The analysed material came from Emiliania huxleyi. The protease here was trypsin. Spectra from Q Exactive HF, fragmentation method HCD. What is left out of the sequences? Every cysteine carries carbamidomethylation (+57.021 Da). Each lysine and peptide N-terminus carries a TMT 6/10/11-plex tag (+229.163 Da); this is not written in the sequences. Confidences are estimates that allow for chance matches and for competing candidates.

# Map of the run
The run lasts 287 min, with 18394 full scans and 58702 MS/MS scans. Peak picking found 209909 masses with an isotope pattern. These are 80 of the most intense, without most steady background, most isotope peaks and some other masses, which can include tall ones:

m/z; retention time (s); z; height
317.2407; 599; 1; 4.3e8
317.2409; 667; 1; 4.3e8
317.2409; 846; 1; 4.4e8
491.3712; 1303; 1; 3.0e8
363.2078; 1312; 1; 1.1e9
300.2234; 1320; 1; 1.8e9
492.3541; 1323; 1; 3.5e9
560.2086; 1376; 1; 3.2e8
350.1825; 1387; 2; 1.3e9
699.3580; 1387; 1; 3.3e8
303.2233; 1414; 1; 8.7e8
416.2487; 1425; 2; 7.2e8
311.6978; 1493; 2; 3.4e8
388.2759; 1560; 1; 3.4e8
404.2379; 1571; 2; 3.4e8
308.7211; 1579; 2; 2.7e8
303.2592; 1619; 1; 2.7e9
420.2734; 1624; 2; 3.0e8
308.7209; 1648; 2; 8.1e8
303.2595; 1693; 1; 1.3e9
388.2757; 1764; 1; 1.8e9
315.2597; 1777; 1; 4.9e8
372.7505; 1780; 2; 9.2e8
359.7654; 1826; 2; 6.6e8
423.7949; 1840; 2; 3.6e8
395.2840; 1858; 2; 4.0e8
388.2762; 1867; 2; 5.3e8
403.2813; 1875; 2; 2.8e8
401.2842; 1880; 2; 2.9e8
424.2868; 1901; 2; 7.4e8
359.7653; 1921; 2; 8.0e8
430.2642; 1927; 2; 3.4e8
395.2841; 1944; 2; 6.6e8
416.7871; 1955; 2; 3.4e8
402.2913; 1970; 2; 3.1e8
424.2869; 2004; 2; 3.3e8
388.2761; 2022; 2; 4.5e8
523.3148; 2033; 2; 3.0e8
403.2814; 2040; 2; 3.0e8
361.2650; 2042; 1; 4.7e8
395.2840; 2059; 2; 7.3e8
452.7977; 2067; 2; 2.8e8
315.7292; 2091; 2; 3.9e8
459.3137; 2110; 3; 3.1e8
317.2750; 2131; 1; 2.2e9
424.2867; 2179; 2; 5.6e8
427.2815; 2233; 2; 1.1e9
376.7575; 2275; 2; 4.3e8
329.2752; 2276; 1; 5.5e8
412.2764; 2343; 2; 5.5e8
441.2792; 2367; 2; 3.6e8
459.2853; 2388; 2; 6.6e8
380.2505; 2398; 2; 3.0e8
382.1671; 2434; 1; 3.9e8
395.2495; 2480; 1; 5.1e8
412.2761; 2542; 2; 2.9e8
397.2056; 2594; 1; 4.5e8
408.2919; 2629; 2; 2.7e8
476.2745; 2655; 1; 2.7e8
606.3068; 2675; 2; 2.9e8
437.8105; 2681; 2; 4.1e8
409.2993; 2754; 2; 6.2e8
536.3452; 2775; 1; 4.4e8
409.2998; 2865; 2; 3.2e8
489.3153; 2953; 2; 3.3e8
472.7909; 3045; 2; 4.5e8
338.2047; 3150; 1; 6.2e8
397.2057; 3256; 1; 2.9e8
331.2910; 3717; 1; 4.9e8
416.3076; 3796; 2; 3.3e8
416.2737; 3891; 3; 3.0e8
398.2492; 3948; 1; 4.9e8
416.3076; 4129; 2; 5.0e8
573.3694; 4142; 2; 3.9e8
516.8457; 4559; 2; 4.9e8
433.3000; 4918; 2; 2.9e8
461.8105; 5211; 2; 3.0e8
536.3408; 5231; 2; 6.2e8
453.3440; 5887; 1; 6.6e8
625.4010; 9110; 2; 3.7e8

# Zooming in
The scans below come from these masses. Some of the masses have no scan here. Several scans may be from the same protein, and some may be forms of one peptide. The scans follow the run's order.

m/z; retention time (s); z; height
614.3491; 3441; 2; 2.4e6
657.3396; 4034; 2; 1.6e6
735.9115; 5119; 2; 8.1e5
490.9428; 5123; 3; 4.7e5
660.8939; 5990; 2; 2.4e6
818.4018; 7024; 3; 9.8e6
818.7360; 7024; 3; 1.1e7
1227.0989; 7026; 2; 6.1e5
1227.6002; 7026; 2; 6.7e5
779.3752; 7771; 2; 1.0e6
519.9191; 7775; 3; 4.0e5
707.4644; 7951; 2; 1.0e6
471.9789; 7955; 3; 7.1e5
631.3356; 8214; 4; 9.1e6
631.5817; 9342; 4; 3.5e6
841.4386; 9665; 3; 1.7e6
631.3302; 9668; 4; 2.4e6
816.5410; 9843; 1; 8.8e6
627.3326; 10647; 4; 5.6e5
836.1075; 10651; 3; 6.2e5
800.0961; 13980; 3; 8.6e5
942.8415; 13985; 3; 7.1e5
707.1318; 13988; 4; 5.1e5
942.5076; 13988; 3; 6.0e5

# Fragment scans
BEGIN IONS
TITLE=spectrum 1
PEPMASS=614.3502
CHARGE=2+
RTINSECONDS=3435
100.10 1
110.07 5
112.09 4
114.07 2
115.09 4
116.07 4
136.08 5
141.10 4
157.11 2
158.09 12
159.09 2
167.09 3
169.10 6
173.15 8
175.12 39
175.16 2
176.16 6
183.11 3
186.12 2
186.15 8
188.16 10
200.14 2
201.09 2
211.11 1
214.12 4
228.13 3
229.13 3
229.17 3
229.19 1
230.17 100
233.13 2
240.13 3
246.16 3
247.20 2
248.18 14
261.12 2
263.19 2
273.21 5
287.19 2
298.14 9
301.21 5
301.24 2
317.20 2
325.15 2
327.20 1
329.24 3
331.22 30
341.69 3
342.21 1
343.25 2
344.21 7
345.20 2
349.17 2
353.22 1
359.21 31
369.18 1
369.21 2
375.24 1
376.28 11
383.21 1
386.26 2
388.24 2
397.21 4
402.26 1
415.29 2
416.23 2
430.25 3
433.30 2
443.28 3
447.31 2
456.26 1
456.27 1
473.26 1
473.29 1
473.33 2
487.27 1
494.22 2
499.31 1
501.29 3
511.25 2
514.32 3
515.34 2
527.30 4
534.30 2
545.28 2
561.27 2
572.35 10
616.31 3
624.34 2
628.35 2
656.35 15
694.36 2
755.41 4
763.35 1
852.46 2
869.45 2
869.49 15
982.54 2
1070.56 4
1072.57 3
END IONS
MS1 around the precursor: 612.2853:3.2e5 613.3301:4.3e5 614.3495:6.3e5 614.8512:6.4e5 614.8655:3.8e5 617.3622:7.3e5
Ion assignments: 175.12 y1 | 246.16 y2 | 473.29 y4 | 572.35 y5 | 869.49 y8 | 359.21 b1 | 456.27 b2 | 527.30 b3 | 656.35 b4 | 755.41 b5 | 869.45 b6 | 982.54 b7 | 157.11 y1-H2O | 158.09 y1-NH3 | 229.13 y2-NH3 | 342.21 y3-NH3 | 456.26 y4-NH3 | 852.46 y8-NH3 | 331.22 a1 | 499.31 a3 | 628.35 a4 | 298.14 internal PAE | 327.20 internal VNL | 397.21 internal PAEV | 511.25 internal PAEVN | 624.34 internal PAEVNL | 112.09 immonium R-NH3 | 230.17 tag ion
Candidate peptides: {"EPAEVNLAR": "99%"}

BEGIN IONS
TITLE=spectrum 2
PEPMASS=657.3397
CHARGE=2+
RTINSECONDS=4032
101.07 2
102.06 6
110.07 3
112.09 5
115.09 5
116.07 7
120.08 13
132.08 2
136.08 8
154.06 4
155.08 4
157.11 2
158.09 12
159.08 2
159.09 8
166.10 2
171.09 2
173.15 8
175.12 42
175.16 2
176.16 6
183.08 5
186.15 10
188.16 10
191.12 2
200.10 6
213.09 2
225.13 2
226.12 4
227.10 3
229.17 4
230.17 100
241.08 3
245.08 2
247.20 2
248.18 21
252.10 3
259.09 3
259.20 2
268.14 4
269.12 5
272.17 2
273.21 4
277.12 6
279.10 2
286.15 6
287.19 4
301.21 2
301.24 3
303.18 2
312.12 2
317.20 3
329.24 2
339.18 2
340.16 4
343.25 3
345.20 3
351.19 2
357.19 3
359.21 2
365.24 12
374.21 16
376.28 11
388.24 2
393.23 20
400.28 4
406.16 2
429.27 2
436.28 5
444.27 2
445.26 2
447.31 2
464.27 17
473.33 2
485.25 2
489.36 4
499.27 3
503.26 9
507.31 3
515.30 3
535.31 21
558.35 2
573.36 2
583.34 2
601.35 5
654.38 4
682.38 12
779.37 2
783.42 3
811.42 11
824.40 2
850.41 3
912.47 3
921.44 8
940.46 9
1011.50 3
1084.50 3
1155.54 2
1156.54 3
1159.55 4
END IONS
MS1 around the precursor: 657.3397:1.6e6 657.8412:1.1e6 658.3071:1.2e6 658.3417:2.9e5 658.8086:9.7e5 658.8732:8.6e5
Ion assignments: 175.12 y1 | 303.18 y2 | 374.21 y3 | 503.26 y4 | 779.37 y6 | 850.41 y7 | 921.44 y8 | 393.23 b1 | 464.27 b2 | 535.31 b3 | 682.38 b4 | 811.42 b5 | 940.46 b6 | 1011.50 b7 | 157.11 y1-H2O | 158.09 y1-NH3 | 286.15 y2-NH3 | 357.19 y3-NH3 | 485.25 y4-H2O | 365.24 a1 | 436.28 a2 | 507.31 a3 | 654.38 a4 | 783.42 a5 | 912.47 a6 | 406.16 internal FEE | 101.07 immonium Q | 102.06 immonium E | 112.09 immonium R-NH3 | 120.08 immonium F | 136.08 immonium Y | 230.17 tag ion
Candidate peptides: {"YAAFEEAQR": "99%"}

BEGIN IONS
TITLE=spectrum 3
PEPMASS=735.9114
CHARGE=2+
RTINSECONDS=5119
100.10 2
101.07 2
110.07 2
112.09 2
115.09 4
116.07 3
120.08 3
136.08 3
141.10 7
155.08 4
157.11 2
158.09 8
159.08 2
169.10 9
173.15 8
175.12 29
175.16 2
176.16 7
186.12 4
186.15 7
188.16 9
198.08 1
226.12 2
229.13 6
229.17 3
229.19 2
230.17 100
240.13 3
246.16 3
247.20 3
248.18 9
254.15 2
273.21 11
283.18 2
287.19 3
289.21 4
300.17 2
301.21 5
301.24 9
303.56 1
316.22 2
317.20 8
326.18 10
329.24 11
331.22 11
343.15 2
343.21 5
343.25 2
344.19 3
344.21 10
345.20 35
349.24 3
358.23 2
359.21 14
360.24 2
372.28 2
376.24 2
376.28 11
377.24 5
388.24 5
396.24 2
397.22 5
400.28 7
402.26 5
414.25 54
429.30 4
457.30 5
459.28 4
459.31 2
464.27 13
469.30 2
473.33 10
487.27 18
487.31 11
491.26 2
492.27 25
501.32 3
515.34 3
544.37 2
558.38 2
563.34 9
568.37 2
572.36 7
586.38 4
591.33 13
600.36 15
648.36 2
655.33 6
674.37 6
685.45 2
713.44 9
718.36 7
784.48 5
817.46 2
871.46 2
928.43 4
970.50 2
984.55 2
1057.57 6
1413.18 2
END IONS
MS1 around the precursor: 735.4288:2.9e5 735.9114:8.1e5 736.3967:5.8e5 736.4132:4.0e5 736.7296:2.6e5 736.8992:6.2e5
Ion assignments: 175.12 y1 | 246.16 y2 | 343.21 y3 | 414.25 y4 | 871.46 y9 | 984.55 y10 | 359.21 b1 | 487.27 b2 | 600.36 b3 | 713.44 b4 | 784.48 b5 | 1057.57 b8 | 157.11 y1-H2O | 158.09 y1-NH3 | 229.13 y2-NH3 | 326.18 y3-NH3 | 396.24 y4-H2O | 397.22 y4-NH3 | 331.22 a1 | 459.28 a2 | 572.36 a3 | 685.45 a4 | 240.13 internal APA | 101.07 immonium Q | 112.09 immonium R-NH3 | 230.17 tag ion
Candidate peptides: {"EQLLASADAPAR": "99%"}
Further peaks fit a co-eluting peptide: FYDSGEAPK (2+, m/z 736.40): 376.28 y1 | 473.33 y2 | 544.37 y3 | 655.33 b3 | 817.46 y6 | 928.43 b6

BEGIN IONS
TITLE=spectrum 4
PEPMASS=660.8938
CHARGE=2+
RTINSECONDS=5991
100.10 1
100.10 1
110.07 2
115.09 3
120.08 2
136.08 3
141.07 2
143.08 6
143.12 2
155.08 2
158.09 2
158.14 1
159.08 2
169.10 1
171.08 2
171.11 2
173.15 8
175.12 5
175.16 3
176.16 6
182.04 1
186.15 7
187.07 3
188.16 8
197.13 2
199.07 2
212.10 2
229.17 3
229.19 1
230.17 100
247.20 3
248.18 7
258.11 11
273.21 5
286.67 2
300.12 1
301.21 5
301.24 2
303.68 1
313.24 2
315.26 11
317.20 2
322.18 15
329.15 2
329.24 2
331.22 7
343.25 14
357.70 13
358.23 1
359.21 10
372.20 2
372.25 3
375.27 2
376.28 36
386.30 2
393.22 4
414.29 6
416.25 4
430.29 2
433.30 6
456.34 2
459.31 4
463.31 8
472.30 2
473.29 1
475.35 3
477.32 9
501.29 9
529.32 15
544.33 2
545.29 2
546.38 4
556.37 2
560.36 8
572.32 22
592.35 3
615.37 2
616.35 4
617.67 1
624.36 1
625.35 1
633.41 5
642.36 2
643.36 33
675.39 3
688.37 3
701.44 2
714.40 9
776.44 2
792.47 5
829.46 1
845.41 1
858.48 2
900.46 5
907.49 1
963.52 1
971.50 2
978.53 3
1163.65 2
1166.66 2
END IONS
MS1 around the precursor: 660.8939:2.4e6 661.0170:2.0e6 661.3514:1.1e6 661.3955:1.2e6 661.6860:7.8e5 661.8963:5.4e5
Ion assignments: 376.28 y1 | 463.31 y2 | 592.35 y3 | 792.47 y5 | 907.49 y6 | 978.53 y7 | 343.25 b1 | 414.29 b2 | 529.32 b3 | 616.35 b4 | 858.48 b6 | 315.26 a1 | 386.30 a2 | 230.17 tag ion
Candidate peptides: {"LADSLESK": "99%"}

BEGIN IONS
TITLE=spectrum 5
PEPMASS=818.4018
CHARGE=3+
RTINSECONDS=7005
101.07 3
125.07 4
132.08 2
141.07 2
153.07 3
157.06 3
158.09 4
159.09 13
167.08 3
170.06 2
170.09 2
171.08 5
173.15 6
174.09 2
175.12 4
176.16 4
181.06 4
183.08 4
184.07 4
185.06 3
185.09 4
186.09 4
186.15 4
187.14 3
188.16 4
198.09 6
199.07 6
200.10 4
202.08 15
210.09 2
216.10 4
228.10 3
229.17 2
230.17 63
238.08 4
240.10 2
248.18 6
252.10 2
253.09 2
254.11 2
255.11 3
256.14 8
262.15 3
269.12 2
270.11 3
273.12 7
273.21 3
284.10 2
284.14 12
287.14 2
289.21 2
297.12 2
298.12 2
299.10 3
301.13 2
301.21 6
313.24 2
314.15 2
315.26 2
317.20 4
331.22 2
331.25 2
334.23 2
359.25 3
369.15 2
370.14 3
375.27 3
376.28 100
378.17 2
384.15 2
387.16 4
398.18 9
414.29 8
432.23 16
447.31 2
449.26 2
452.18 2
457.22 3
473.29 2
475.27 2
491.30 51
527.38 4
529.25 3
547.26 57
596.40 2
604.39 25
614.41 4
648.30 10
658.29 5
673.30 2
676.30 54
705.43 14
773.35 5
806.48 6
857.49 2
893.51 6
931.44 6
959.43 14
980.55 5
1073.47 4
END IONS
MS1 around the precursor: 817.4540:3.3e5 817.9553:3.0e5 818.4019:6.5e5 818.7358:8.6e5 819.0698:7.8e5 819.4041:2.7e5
Ion assignments: 376.28 y1 | 491.30 y2 | 604.39 y3 | 705.43 y4 | 806.48 y5 | 893.51 y6 | 980.55 y7 | 317.20 b1 | 432.23 b2 | 547.26 b3 | 676.30 b4 | 773.35 b5 | 959.43 b6 | 1073.47 b7 | 359.25 y1-NH3 | 473.29 y2-H2O | 529.25 b3-H2O | 658.29 b4-H2O | 289.21 a1 | 648.30 a4 | 931.44 a6 | 158.09 internal NA-CO | 174.09 internal NS-CO | 184.07 internal NS-H2O | 186.09 internal NA | 198.09 internal QS-H2O | 200.10 internal AQ | 202.08 internal NS | 216.10 internal QS | 255.11 internal SNA-H2O | 256.14 internal PW-CO | 269.12 internal AQS-H2O | 273.12 internal SNA | 284.14 internal PW | 287.14 internal AQS | 301.13 internal WN | 314.15 internal NAQ | 387.16 internal NSNA | 398.18 internal PWN | 101.07 immonium Q | 159.09 immonium W | 230.17 tag ion
Candidate peptides: {"SDDEPWNSNAQSSTTLDK": "99%"}

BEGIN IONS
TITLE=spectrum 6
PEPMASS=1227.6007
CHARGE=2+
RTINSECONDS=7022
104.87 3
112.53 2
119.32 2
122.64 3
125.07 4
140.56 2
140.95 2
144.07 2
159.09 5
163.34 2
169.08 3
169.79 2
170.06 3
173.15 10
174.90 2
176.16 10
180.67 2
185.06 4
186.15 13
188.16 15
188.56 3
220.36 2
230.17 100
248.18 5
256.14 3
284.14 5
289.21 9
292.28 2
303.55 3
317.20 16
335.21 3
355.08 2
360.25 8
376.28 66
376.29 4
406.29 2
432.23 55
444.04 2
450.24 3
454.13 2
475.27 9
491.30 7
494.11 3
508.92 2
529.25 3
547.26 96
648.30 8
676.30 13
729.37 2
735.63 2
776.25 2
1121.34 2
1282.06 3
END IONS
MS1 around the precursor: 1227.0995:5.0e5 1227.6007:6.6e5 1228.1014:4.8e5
Ion assignments: 376.28 y1 | 491.30 y2 | 317.20 b1 | 432.23 b2 | 547.26 b3 | 676.30 b4 | 529.25 b3-H2O | 289.21 a1 | 648.30 a4 | 256.14 internal PW-CO | 284.14 internal PW | 159.09 immonium W | 230.17 tag ion
Candidate peptides: {"SDDEPWNSNAQSSTTLDK at M+1": "65%", "something unlisted": "35%"}

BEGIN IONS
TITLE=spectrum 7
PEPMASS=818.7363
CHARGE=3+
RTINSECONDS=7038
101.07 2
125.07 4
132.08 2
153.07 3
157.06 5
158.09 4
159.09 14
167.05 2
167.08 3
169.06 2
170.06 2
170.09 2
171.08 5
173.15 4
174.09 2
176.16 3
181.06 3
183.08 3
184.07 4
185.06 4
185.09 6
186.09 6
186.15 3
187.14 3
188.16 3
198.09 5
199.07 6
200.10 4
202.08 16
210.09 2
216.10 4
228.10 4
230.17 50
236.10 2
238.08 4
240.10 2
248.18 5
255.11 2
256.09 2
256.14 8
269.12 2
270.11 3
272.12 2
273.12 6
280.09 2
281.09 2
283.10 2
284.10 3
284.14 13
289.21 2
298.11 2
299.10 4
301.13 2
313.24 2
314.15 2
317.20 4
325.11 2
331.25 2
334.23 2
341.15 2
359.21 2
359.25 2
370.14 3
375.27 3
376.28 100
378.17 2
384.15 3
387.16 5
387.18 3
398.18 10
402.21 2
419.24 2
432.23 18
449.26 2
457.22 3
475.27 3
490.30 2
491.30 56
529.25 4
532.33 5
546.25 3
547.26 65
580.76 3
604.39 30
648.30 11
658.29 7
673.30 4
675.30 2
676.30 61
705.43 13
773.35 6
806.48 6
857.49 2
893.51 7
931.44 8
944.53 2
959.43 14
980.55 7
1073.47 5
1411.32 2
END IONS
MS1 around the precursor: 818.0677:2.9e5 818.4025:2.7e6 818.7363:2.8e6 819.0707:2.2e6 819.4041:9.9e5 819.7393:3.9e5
Ion assignments: 376.28 y1 | 491.30 y2 | 604.39 y3 | 705.43 y4 | 806.48 y5 | 893.51 y6 | 980.55 y7 | 317.20 b1 | 432.23 b2 | 547.26 b3 | 676.30 b4 | 773.35 b5 | 959.43 b6 | 1073.47 b7 | 359.25 y1-NH3 | 529.25 b3-H2O | 658.29 b4-H2O | 289.21 a1 | 648.30 a4 | 931.44 a6 | 158.09 internal NA-CO | 174.09 internal NS-CO | 184.07 internal NS-H2O | 186.09 internal NA | 198.09 internal QS-H2O | 200.10 internal AQ | 202.08 internal NS | 216.10 internal QS | 255.11 internal SNA-H2O | 256.14 internal PW-CO | 273.12 internal SNA | 284.14 internal PW | 301.13 internal WN | 314.15 internal NAQ | 387.16 internal NSNA | 398.18 internal PWN | 101.07 immonium Q | 159.09 immonium W | 230.17 tag ion
Candidate peptides: {"SDDEPWNSNAQSSTTLDK at M+1": "99%"}

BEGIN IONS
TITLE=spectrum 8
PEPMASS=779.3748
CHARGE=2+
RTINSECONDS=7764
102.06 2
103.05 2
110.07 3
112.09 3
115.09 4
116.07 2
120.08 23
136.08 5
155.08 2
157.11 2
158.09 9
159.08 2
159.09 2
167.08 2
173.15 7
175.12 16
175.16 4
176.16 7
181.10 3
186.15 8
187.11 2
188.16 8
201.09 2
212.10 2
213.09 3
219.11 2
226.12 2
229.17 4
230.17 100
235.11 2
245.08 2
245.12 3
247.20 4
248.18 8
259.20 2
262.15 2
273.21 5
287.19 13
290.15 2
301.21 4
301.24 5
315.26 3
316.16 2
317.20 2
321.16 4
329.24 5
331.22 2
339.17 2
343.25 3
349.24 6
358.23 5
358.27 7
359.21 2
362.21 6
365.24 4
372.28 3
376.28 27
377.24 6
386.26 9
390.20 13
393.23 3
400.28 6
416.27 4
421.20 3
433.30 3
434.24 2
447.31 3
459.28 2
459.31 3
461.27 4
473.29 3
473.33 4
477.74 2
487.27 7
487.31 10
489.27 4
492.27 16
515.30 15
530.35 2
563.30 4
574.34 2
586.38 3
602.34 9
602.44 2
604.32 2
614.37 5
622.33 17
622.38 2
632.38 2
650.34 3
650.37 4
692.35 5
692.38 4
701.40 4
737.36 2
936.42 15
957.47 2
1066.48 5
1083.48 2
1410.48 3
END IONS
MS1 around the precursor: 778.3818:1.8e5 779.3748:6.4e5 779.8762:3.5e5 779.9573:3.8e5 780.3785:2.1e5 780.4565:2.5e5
Ion assignments: 175.12 y1 | 262.15 y2 | 622.33 y6 | 737.36 y7 | 1066.48 y10 | 377.24 b1 | 492.27 b2 | 563.30 b3 | 692.35 b4 | 936.42 b6 | 1083.48 b7 | 157.11 y1-H2O | 158.09 y1-NH3 | 245.12 y2-NH3 | 316.16 y3-NH3 | 604.32 y6-H2O | 349.24 a1 | 290.15 internal FAA | 102.06 immonium E | 112.09 immonium R-NH3 | 120.08 immonium F | 230.17 tag ion
Candidate peptides: {"FDAEEDFAAASR": "99%"}

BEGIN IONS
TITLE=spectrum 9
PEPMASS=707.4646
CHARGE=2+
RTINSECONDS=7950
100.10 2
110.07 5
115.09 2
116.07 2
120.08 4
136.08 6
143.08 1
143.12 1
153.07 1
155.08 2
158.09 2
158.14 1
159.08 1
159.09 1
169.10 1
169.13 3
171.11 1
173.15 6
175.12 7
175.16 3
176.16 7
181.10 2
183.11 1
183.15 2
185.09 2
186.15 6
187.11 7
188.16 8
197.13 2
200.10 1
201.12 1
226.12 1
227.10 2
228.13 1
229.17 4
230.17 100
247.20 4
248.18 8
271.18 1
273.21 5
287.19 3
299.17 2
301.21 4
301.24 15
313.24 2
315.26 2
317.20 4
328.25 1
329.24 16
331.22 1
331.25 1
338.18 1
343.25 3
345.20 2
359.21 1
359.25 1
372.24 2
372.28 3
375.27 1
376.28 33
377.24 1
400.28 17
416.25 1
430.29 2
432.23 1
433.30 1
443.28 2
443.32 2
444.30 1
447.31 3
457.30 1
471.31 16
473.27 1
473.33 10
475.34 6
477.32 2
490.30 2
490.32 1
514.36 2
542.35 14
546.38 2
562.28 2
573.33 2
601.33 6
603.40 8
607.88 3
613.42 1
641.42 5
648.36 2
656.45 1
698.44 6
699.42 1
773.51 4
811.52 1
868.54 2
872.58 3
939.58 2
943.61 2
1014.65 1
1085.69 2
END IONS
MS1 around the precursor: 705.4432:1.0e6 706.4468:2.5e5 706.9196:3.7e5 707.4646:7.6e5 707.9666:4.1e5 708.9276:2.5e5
Ion assignments: 376.28 y1 | 475.34 y2 | 546.38 y3 | 603.40 y4 | 773.51 y6 | 872.58 y7 | 943.61 y8 | 1014.65 y9 | 1085.69 y10 | 329.24 b1 | 400.28 b2 | 471.31 b3 | 542.35 b4 | 641.42 b5 | 698.44 b6 | 811.52 b7 | 868.54 b8 | 939.58 b9 | 359.25 y1-NH3 | 301.24 a1 | 372.28 a2 | 443.32 a3 | 514.36 a4 | 613.42 a5 | 228.13 internal AVG | 299.17 internal AAVG | 230.17 tag ion
Candidate peptides: {"VAAAVGIGAVK": "99%"}

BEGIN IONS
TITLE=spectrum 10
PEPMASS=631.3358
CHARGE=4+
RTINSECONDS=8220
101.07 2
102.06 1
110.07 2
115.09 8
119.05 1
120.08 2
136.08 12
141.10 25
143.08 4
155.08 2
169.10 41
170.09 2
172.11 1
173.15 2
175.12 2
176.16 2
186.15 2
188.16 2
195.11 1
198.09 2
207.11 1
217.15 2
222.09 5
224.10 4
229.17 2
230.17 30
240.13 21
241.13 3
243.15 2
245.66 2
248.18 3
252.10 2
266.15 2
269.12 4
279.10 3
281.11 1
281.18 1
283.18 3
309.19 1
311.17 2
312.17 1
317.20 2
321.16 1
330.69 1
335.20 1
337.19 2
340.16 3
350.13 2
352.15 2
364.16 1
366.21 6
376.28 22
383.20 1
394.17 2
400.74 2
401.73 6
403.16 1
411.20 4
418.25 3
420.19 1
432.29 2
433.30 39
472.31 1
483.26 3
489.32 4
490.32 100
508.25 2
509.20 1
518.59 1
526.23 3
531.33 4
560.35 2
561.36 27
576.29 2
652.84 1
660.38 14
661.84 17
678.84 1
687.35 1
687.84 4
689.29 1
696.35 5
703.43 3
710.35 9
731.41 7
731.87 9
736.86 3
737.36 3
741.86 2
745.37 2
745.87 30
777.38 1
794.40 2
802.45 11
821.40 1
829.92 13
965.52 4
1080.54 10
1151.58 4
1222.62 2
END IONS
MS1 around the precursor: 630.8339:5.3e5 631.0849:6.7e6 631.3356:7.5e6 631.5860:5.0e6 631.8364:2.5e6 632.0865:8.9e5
Ion assignments: 376.28 y1 | 433.30 y2 | 217.15 y2²⁺ | 490.32 y3 | 245.66 y3²⁺ | 561.36 y4 | 281.18 y4²⁺ | 703.43 y6 | 400.74 y7²⁺ | 317.20 b1 | 418.25 b2 | 531.33 b3 | 660.38 b4 | 731.41 b5 | 802.45 b6 | 965.52 b7 | 1080.54 b8 | 1151.58 b9 | 1222.62 b10 | 472.31 y3-H2O | 115.09 internal AA-CO | 141.10 internal AP-CO | 143.08 internal AA | 169.10 internal AP | 240.13 internal APA | 266.15 internal PAP | 279.10 internal YD | 311.17 internal APAA | 337.19 internal APAP | 350.13 internal AYD | 102.06 immonium E | 136.08 immonium Y | 230.17 tag ion
Candidate peptides: {"STLEAAYDAAM[Oxidation]NAPAPAAAGGK": "90%"}

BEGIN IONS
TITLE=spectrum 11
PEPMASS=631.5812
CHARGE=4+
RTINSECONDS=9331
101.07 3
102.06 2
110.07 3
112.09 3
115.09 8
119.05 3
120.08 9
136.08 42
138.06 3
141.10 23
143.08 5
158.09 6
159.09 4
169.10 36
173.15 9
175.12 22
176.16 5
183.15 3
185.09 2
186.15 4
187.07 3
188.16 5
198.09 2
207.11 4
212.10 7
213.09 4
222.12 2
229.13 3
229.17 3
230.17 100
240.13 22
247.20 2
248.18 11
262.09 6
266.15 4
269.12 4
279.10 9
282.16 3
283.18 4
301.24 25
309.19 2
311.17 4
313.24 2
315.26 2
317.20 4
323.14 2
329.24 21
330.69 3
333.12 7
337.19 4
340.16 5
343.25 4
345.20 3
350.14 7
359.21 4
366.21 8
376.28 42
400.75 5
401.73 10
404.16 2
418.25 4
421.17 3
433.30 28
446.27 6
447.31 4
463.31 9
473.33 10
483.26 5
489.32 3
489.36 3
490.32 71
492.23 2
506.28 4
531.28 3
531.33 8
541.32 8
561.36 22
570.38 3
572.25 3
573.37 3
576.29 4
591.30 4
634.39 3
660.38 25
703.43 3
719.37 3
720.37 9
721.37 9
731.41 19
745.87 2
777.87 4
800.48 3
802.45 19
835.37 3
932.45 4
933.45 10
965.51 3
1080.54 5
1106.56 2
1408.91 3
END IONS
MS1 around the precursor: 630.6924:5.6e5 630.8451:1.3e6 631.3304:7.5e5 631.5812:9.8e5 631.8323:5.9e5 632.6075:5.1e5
Ion assignments: 376.28 y1 | 433.30 y2 | 490.32 y3 | 561.36 y4 | 703.43 y6 | 800.48 y7 | 400.75 y7²⁺ | 317.20 b1 | 418.25 b2 | 531.33 b3 | 660.38 b4 | 731.41 b5 | 802.45 b6 | 965.51 b7 | 1080.54 b8 | 240.13 internal APA | 266.15 internal PAP | 311.17 internal APAA | 333.12 internal AM[Oxidation]N | 337.19 internal APAP | 350.14 internal AYD | 404.16 internal AAM[Oxidation]N | 421.17 internal AAYD | 102.06 immonium E | 136.08 immonium Y | 230.17 tag ion
Candidate peptides: {"STLEAAYDAAM[Oxidation]NAPAPAAAGGK at M+1": "99%"}

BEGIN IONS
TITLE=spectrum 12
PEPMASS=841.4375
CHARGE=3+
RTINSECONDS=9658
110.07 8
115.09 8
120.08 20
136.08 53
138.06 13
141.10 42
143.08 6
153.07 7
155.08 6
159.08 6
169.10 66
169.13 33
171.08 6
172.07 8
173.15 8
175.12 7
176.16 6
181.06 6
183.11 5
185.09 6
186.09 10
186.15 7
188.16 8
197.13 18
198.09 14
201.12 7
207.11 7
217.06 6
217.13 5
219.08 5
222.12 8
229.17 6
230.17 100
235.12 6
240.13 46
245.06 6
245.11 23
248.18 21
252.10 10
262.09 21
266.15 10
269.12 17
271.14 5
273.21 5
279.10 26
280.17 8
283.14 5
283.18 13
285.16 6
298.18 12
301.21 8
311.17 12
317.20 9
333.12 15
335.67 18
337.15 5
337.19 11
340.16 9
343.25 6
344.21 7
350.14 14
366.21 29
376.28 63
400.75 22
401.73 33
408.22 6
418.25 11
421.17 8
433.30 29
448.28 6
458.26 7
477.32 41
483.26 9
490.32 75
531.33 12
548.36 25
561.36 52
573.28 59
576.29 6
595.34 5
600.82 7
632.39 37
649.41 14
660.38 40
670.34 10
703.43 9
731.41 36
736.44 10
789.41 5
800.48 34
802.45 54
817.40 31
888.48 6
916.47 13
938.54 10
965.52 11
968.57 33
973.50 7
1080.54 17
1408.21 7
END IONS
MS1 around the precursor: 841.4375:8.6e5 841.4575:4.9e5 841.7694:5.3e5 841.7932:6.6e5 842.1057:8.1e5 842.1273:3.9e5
The same neutral mass as scan 10, in a different charge state, but 24 min later. The peaks in common include that scan's b7, b8, y1, y2, y3, y4, y6 and y7²⁺.
Ion assignments: 376.28 y1 | 433.30 y2 | 490.32 y3 | 561.36 y4 | 632.39 y5 | 703.43 y6 | 800.48 y7 | 400.75 y7²⁺ | 968.57 y9 | 317.20 b1 | 418.25 b2 | 531.33 b3 | 660.38 b4 | 731.41 b5 | 802.45 b6 | 965.52 b7 | 1080.54 b8 | 186.09 internal AGG | 240.13 internal APA | 266.15 internal PAP | 271.14 internal AAAG | 283.14 internal NAP | 311.17 internal APAA | 333.12 internal AM[Oxidation]N | 337.19 internal APAP | 350.14 internal AYD | 408.22 internal PAPAA | 421.17 internal AAYD | 136.08 immonium Y | 230.17 tag ion
Candidate peptides: {"STLEAAYDAAM[Oxidation]NAPAPAAAGGK": "99%"}

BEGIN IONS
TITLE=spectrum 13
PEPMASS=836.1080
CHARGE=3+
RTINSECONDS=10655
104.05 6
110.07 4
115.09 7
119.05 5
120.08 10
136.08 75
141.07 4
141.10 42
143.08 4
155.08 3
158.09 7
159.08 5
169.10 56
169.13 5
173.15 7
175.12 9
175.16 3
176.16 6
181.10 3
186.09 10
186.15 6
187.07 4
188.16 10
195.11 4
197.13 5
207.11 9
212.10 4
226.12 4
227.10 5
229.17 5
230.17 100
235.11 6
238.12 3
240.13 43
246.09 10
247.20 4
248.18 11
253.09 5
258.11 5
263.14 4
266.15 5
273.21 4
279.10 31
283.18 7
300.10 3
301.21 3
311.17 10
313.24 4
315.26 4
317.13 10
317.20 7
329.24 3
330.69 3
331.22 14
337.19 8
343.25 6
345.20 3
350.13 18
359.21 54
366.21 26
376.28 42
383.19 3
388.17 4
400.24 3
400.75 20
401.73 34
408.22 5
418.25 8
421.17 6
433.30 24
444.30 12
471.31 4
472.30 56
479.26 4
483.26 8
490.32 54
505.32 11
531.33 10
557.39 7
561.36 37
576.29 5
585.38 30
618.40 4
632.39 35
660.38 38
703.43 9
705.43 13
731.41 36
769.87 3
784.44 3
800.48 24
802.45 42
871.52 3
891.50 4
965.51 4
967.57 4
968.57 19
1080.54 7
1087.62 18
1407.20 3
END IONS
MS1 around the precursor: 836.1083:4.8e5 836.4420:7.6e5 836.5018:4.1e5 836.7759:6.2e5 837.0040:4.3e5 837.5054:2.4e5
Relative to scan 12, this peptide measures about 15.99 Da lighter. Shared peaks include that scan's y2, y3, y4, y5, y6, y7, y7²⁺ and y9.
Ion assignments: 376.28 y1 | 433.30 y2 | 490.32 y3 | 561.36 y4 | 632.39 y5 | 703.43 y6 | 800.48 y7 | 400.75 y7²⁺ | 871.52 y8 | 968.57 y9 | 317.20 b1 | 418.25 b2 | 531.33 b3 | 660.38 b4 | 731.41 b5 | 802.45 b6 | 965.51 b7 | 1080.54 b8 | 400.24 b2-H2O | 784.44 b6-H2O | 186.09 internal AGG | 240.13 internal APA | 258.11 internal DAA | 266.15 internal PAP | 311.17 internal APAA | 317.13 internal AMN | 337.19 internal APAP | 350.13 internal AYD | 388.17 internal AAMN | 408.22 internal PAPAA | 421.17 internal AAYD | 479.26 internal PAPAAA | 104.05 immonium M | 136.08 immonium Y | 230.17 tag ion
Candidate peptides: {"STLEAAYDAAMNAPAPAAAGGK": "99%"}

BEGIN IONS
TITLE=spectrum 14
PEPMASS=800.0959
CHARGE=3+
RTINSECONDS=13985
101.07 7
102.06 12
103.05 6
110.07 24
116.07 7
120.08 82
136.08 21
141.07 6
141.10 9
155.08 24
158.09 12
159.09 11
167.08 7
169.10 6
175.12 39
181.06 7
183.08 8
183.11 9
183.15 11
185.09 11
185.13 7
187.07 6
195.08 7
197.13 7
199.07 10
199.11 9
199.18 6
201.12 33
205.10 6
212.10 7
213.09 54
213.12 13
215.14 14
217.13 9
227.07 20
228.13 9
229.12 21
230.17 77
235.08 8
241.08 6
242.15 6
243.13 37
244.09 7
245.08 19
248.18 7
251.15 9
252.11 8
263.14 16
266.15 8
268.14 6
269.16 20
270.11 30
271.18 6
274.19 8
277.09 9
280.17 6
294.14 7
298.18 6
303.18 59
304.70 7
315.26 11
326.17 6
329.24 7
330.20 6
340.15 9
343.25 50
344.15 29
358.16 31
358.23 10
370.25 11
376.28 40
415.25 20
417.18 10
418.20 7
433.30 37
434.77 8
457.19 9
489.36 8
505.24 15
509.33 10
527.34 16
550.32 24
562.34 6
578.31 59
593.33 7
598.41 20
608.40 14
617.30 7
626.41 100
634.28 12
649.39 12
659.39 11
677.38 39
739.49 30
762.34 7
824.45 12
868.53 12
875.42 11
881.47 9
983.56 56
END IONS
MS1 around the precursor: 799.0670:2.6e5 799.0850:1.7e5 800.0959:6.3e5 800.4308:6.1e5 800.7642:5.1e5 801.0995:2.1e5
Ion assignments: 175.12 y1 | 303.18 y3 | 418.20 y4 | 505.24 y5 | 634.28 y6 | 762.34 y7 | 875.42 y8 | 343.25 b1 | 527.34 b3 | 626.41 b4 | 739.49 b5 | 868.53 b6 | 983.56 b7 | 158.09 y1-NH3 | 509.33 b3-H2O | 608.40 b4-H2O | 315.26 a1 | 598.41 a4 | 228.13 internal GGL | 244.09 internal DGA | 340.15 internal LED-H2O | 358.16 internal LED | 101.07 immonium Q | 102.06 immonium E | 230.17 tag ion
Candidate peptides: {"LPSVLEDLEAGGLLQESDGAR": "99%"}

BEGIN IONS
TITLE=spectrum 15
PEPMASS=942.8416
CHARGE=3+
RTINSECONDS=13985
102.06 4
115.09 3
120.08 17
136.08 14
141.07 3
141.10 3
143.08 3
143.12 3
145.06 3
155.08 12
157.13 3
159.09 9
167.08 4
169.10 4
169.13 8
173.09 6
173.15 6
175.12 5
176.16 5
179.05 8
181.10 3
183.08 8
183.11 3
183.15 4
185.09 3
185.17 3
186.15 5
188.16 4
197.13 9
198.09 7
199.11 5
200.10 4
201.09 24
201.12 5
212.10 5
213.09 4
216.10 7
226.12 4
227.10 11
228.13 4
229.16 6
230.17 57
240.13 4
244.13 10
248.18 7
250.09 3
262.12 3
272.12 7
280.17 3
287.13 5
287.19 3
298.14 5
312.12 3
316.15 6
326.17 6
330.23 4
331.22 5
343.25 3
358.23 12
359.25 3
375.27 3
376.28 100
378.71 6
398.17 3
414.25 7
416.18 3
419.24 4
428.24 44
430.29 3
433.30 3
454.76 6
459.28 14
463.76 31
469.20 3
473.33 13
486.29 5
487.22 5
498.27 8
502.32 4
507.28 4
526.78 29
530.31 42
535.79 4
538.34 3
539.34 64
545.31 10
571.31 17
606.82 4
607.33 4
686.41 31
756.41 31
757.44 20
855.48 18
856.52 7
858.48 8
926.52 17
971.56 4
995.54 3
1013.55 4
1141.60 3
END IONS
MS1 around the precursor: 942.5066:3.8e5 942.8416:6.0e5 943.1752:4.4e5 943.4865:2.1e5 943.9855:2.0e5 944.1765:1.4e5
Ion assignments: 376.28 y1 | 539.34 y2 | 686.41 y3 | 757.44 y4 | 856.52 y5 | 358.23 b1 | 459.28 b2 | 530.31 b3 | 756.41 b5 | 855.48 b6 | 926.52 b7 | 1013.55 b8 | 1141.60 b10 | 359.25 y1-NH3 | 995.54 b8-H2O | 330.23 a1 | 502.32 a3 | 115.09 internal AA-CO | 141.10 internal AP-CO | 143.08 internal AA | 145.06 internal SG | 155.08 internal TA-H2O | 169.10 internal AP | 173.09 internal TA | 183.08 internal AE-H2O | 183.11 internal LS-H2O | 198.09 internal ASG-H2O | 199.11 internal PE-CO | 200.10 internal GAA | 201.09 internal AE | 201.12 internal LS | 216.10 internal ASG | 227.10 internal PE | 272.12 internal AAE | 287.13 internal ASGA | 298.14 internal APE | 316.15 internal LSD | 326.17 internal PEV | 102.06 immonium E | 120.08 immonium F | 136.08 immonium Y | 230.17 tag ion
Candidate peptides: {"QTAPEVASGAAEAELSDLVAFYK at M+1": "99%"}

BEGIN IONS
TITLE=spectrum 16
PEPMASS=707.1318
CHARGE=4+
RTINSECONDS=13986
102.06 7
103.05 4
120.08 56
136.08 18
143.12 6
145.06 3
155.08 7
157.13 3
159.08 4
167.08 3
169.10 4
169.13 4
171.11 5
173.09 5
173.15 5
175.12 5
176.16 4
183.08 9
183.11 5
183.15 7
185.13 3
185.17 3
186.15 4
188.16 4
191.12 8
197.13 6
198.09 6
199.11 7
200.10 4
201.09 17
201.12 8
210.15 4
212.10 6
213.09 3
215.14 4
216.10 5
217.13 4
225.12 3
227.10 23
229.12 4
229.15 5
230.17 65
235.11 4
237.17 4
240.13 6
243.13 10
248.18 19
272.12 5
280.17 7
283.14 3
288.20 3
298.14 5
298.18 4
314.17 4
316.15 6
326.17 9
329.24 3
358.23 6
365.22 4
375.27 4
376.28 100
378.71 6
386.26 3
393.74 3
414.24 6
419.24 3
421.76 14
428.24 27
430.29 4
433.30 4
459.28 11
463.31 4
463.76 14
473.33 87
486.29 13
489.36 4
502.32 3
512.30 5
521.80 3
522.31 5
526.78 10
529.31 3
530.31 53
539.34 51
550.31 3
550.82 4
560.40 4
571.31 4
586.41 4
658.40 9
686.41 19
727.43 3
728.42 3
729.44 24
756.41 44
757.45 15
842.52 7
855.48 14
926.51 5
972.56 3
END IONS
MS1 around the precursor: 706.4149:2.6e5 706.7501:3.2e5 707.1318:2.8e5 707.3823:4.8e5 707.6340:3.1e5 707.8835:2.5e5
Ion assignments: 376.28 y1 | 539.34 y2 | 686.41 y3 | 757.45 y4 | 358.23 b1 | 459.28 b2 | 530.31 b3 | 756.41 b5 | 855.48 b6 | 926.51 b7 | 512.30 b3-H2O | 502.32 a3 | 728.42 a5 | 198.09 internal ASG-H2O | 200.10 internal GAA | 216.10 internal ASG | 272.12 internal AAE | 298.14 internal APE | 314.17 internal AEL | 316.15 internal LSD | 326.17 internal PEV | 102.06 immonium E | 120.08 immonium F | 136.08 immonium Y | 230.17 tag ion
Candidate peptides: {"QTAPEVASGAAEAELSDLVAFYK": "90%"}

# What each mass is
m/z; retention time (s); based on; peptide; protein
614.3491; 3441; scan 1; EPAEVNLAR; arginine--tRNA ligase (R1D023)
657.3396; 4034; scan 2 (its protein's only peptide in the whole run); YAAFEEAQR; Uncharacterized protein (R1DXE5) (rests on one peptide)
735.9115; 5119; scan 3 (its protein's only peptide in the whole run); EQLLASADAPAR; VTI1-4 (rests on one peptide)
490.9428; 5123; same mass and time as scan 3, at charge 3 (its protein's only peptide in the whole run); EQLLASADAPAR; VTI1-4 (rests on one peptide)
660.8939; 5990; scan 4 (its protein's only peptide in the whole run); LADSLESK; Uncharacterized protein (R1BUE7) (rests on one peptide)
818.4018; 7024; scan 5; SDDEPWNSNAQSSTTLDK; ferredoxin--NADP(+) reductase (R1FYC1)
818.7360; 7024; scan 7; SDDEPWNSNAQSSTTLDK at M+1; ferredoxin--NADP(+) reductase (R1FYC1)
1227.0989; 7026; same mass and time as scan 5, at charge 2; SDDEPWNSNAQSSTTLDK; ferredoxin--NADP(+) reductase (R1FYC1)
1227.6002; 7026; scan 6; SDDEPWNSNAQSSTTLDK at M+1 (uncertain); ferredoxin--NADP(+) reductase (R1FYC1), if the peptide is right
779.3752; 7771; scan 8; FDAEEDFAAASR; arginine--tRNA ligase (R1D023)
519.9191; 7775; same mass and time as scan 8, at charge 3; FDAEEDFAAASR; arginine--tRNA ligase (R1D023)
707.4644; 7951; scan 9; VAAAVGIGAVK; arginine--tRNA ligase (R1D023)
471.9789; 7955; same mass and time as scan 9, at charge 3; VAAAVGIGAVK; arginine--tRNA ligase (R1D023)
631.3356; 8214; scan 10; STLEAAYDAAM[Oxidation]NAPAPAAAGGK; ferredoxin--NADP(+) reductase (R1FYC1)
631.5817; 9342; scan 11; STLEAAYDAAM[Oxidation]NAPAPAAAGGK at M+1; ferredoxin--NADP(+) reductase (R1FYC1)
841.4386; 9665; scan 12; STLEAAYDAAM[Oxidation]NAPAPAAAGGK; ferredoxin--NADP(+) reductase (R1FYC1)
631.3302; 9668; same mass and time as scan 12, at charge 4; STLEAAYDAAM[Oxidation]NAPAPAAAGGK; ferredoxin--NADP(+) reductase (R1FYC1)
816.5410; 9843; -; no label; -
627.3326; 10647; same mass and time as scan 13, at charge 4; STLEAAYDAAMNAPAPAAAGGK; ferredoxin--NADP(+) reductase (R1FYC1)
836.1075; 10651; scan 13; STLEAAYDAAMNAPAPAAAGGK; ferredoxin--NADP(+) reductase (R1FYC1)
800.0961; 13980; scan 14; LPSVLEDLEAGGLLQESDGAR; arginine--tRNA ligase (R1D023)
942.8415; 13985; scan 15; QTAPEVASGAAEAELSDLVAFYK at M+1; arginine--tRNA ligase (R1D023)
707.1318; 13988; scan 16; QTAPEVASGAAEAELSDLVAFYK; arginine--tRNA ligase (R1D023)
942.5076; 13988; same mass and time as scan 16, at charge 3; QTAPEVASGAAEAELSDLVAFYK; arginine--tRNA ligase (R1D023)

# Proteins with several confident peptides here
- Scans 1, 8, 9, 14, 15 and 16: 5 peptides of arginine--tRNA ligase (EMIHUDRAFT_426871, R1D023). These scans cover residues 177-199, 205-216, 269-289, 426-436 and 501-509 of its 596 residues.
- Scans 5, 7, 10, 11, 12 and 13: 2 peptides of ferredoxin--NADP(+) reductase (EMIHUDRAFT_361737, R1FYC1). These scans cover residues 32-71 of its 382 residues. Scan 6 may belong here too.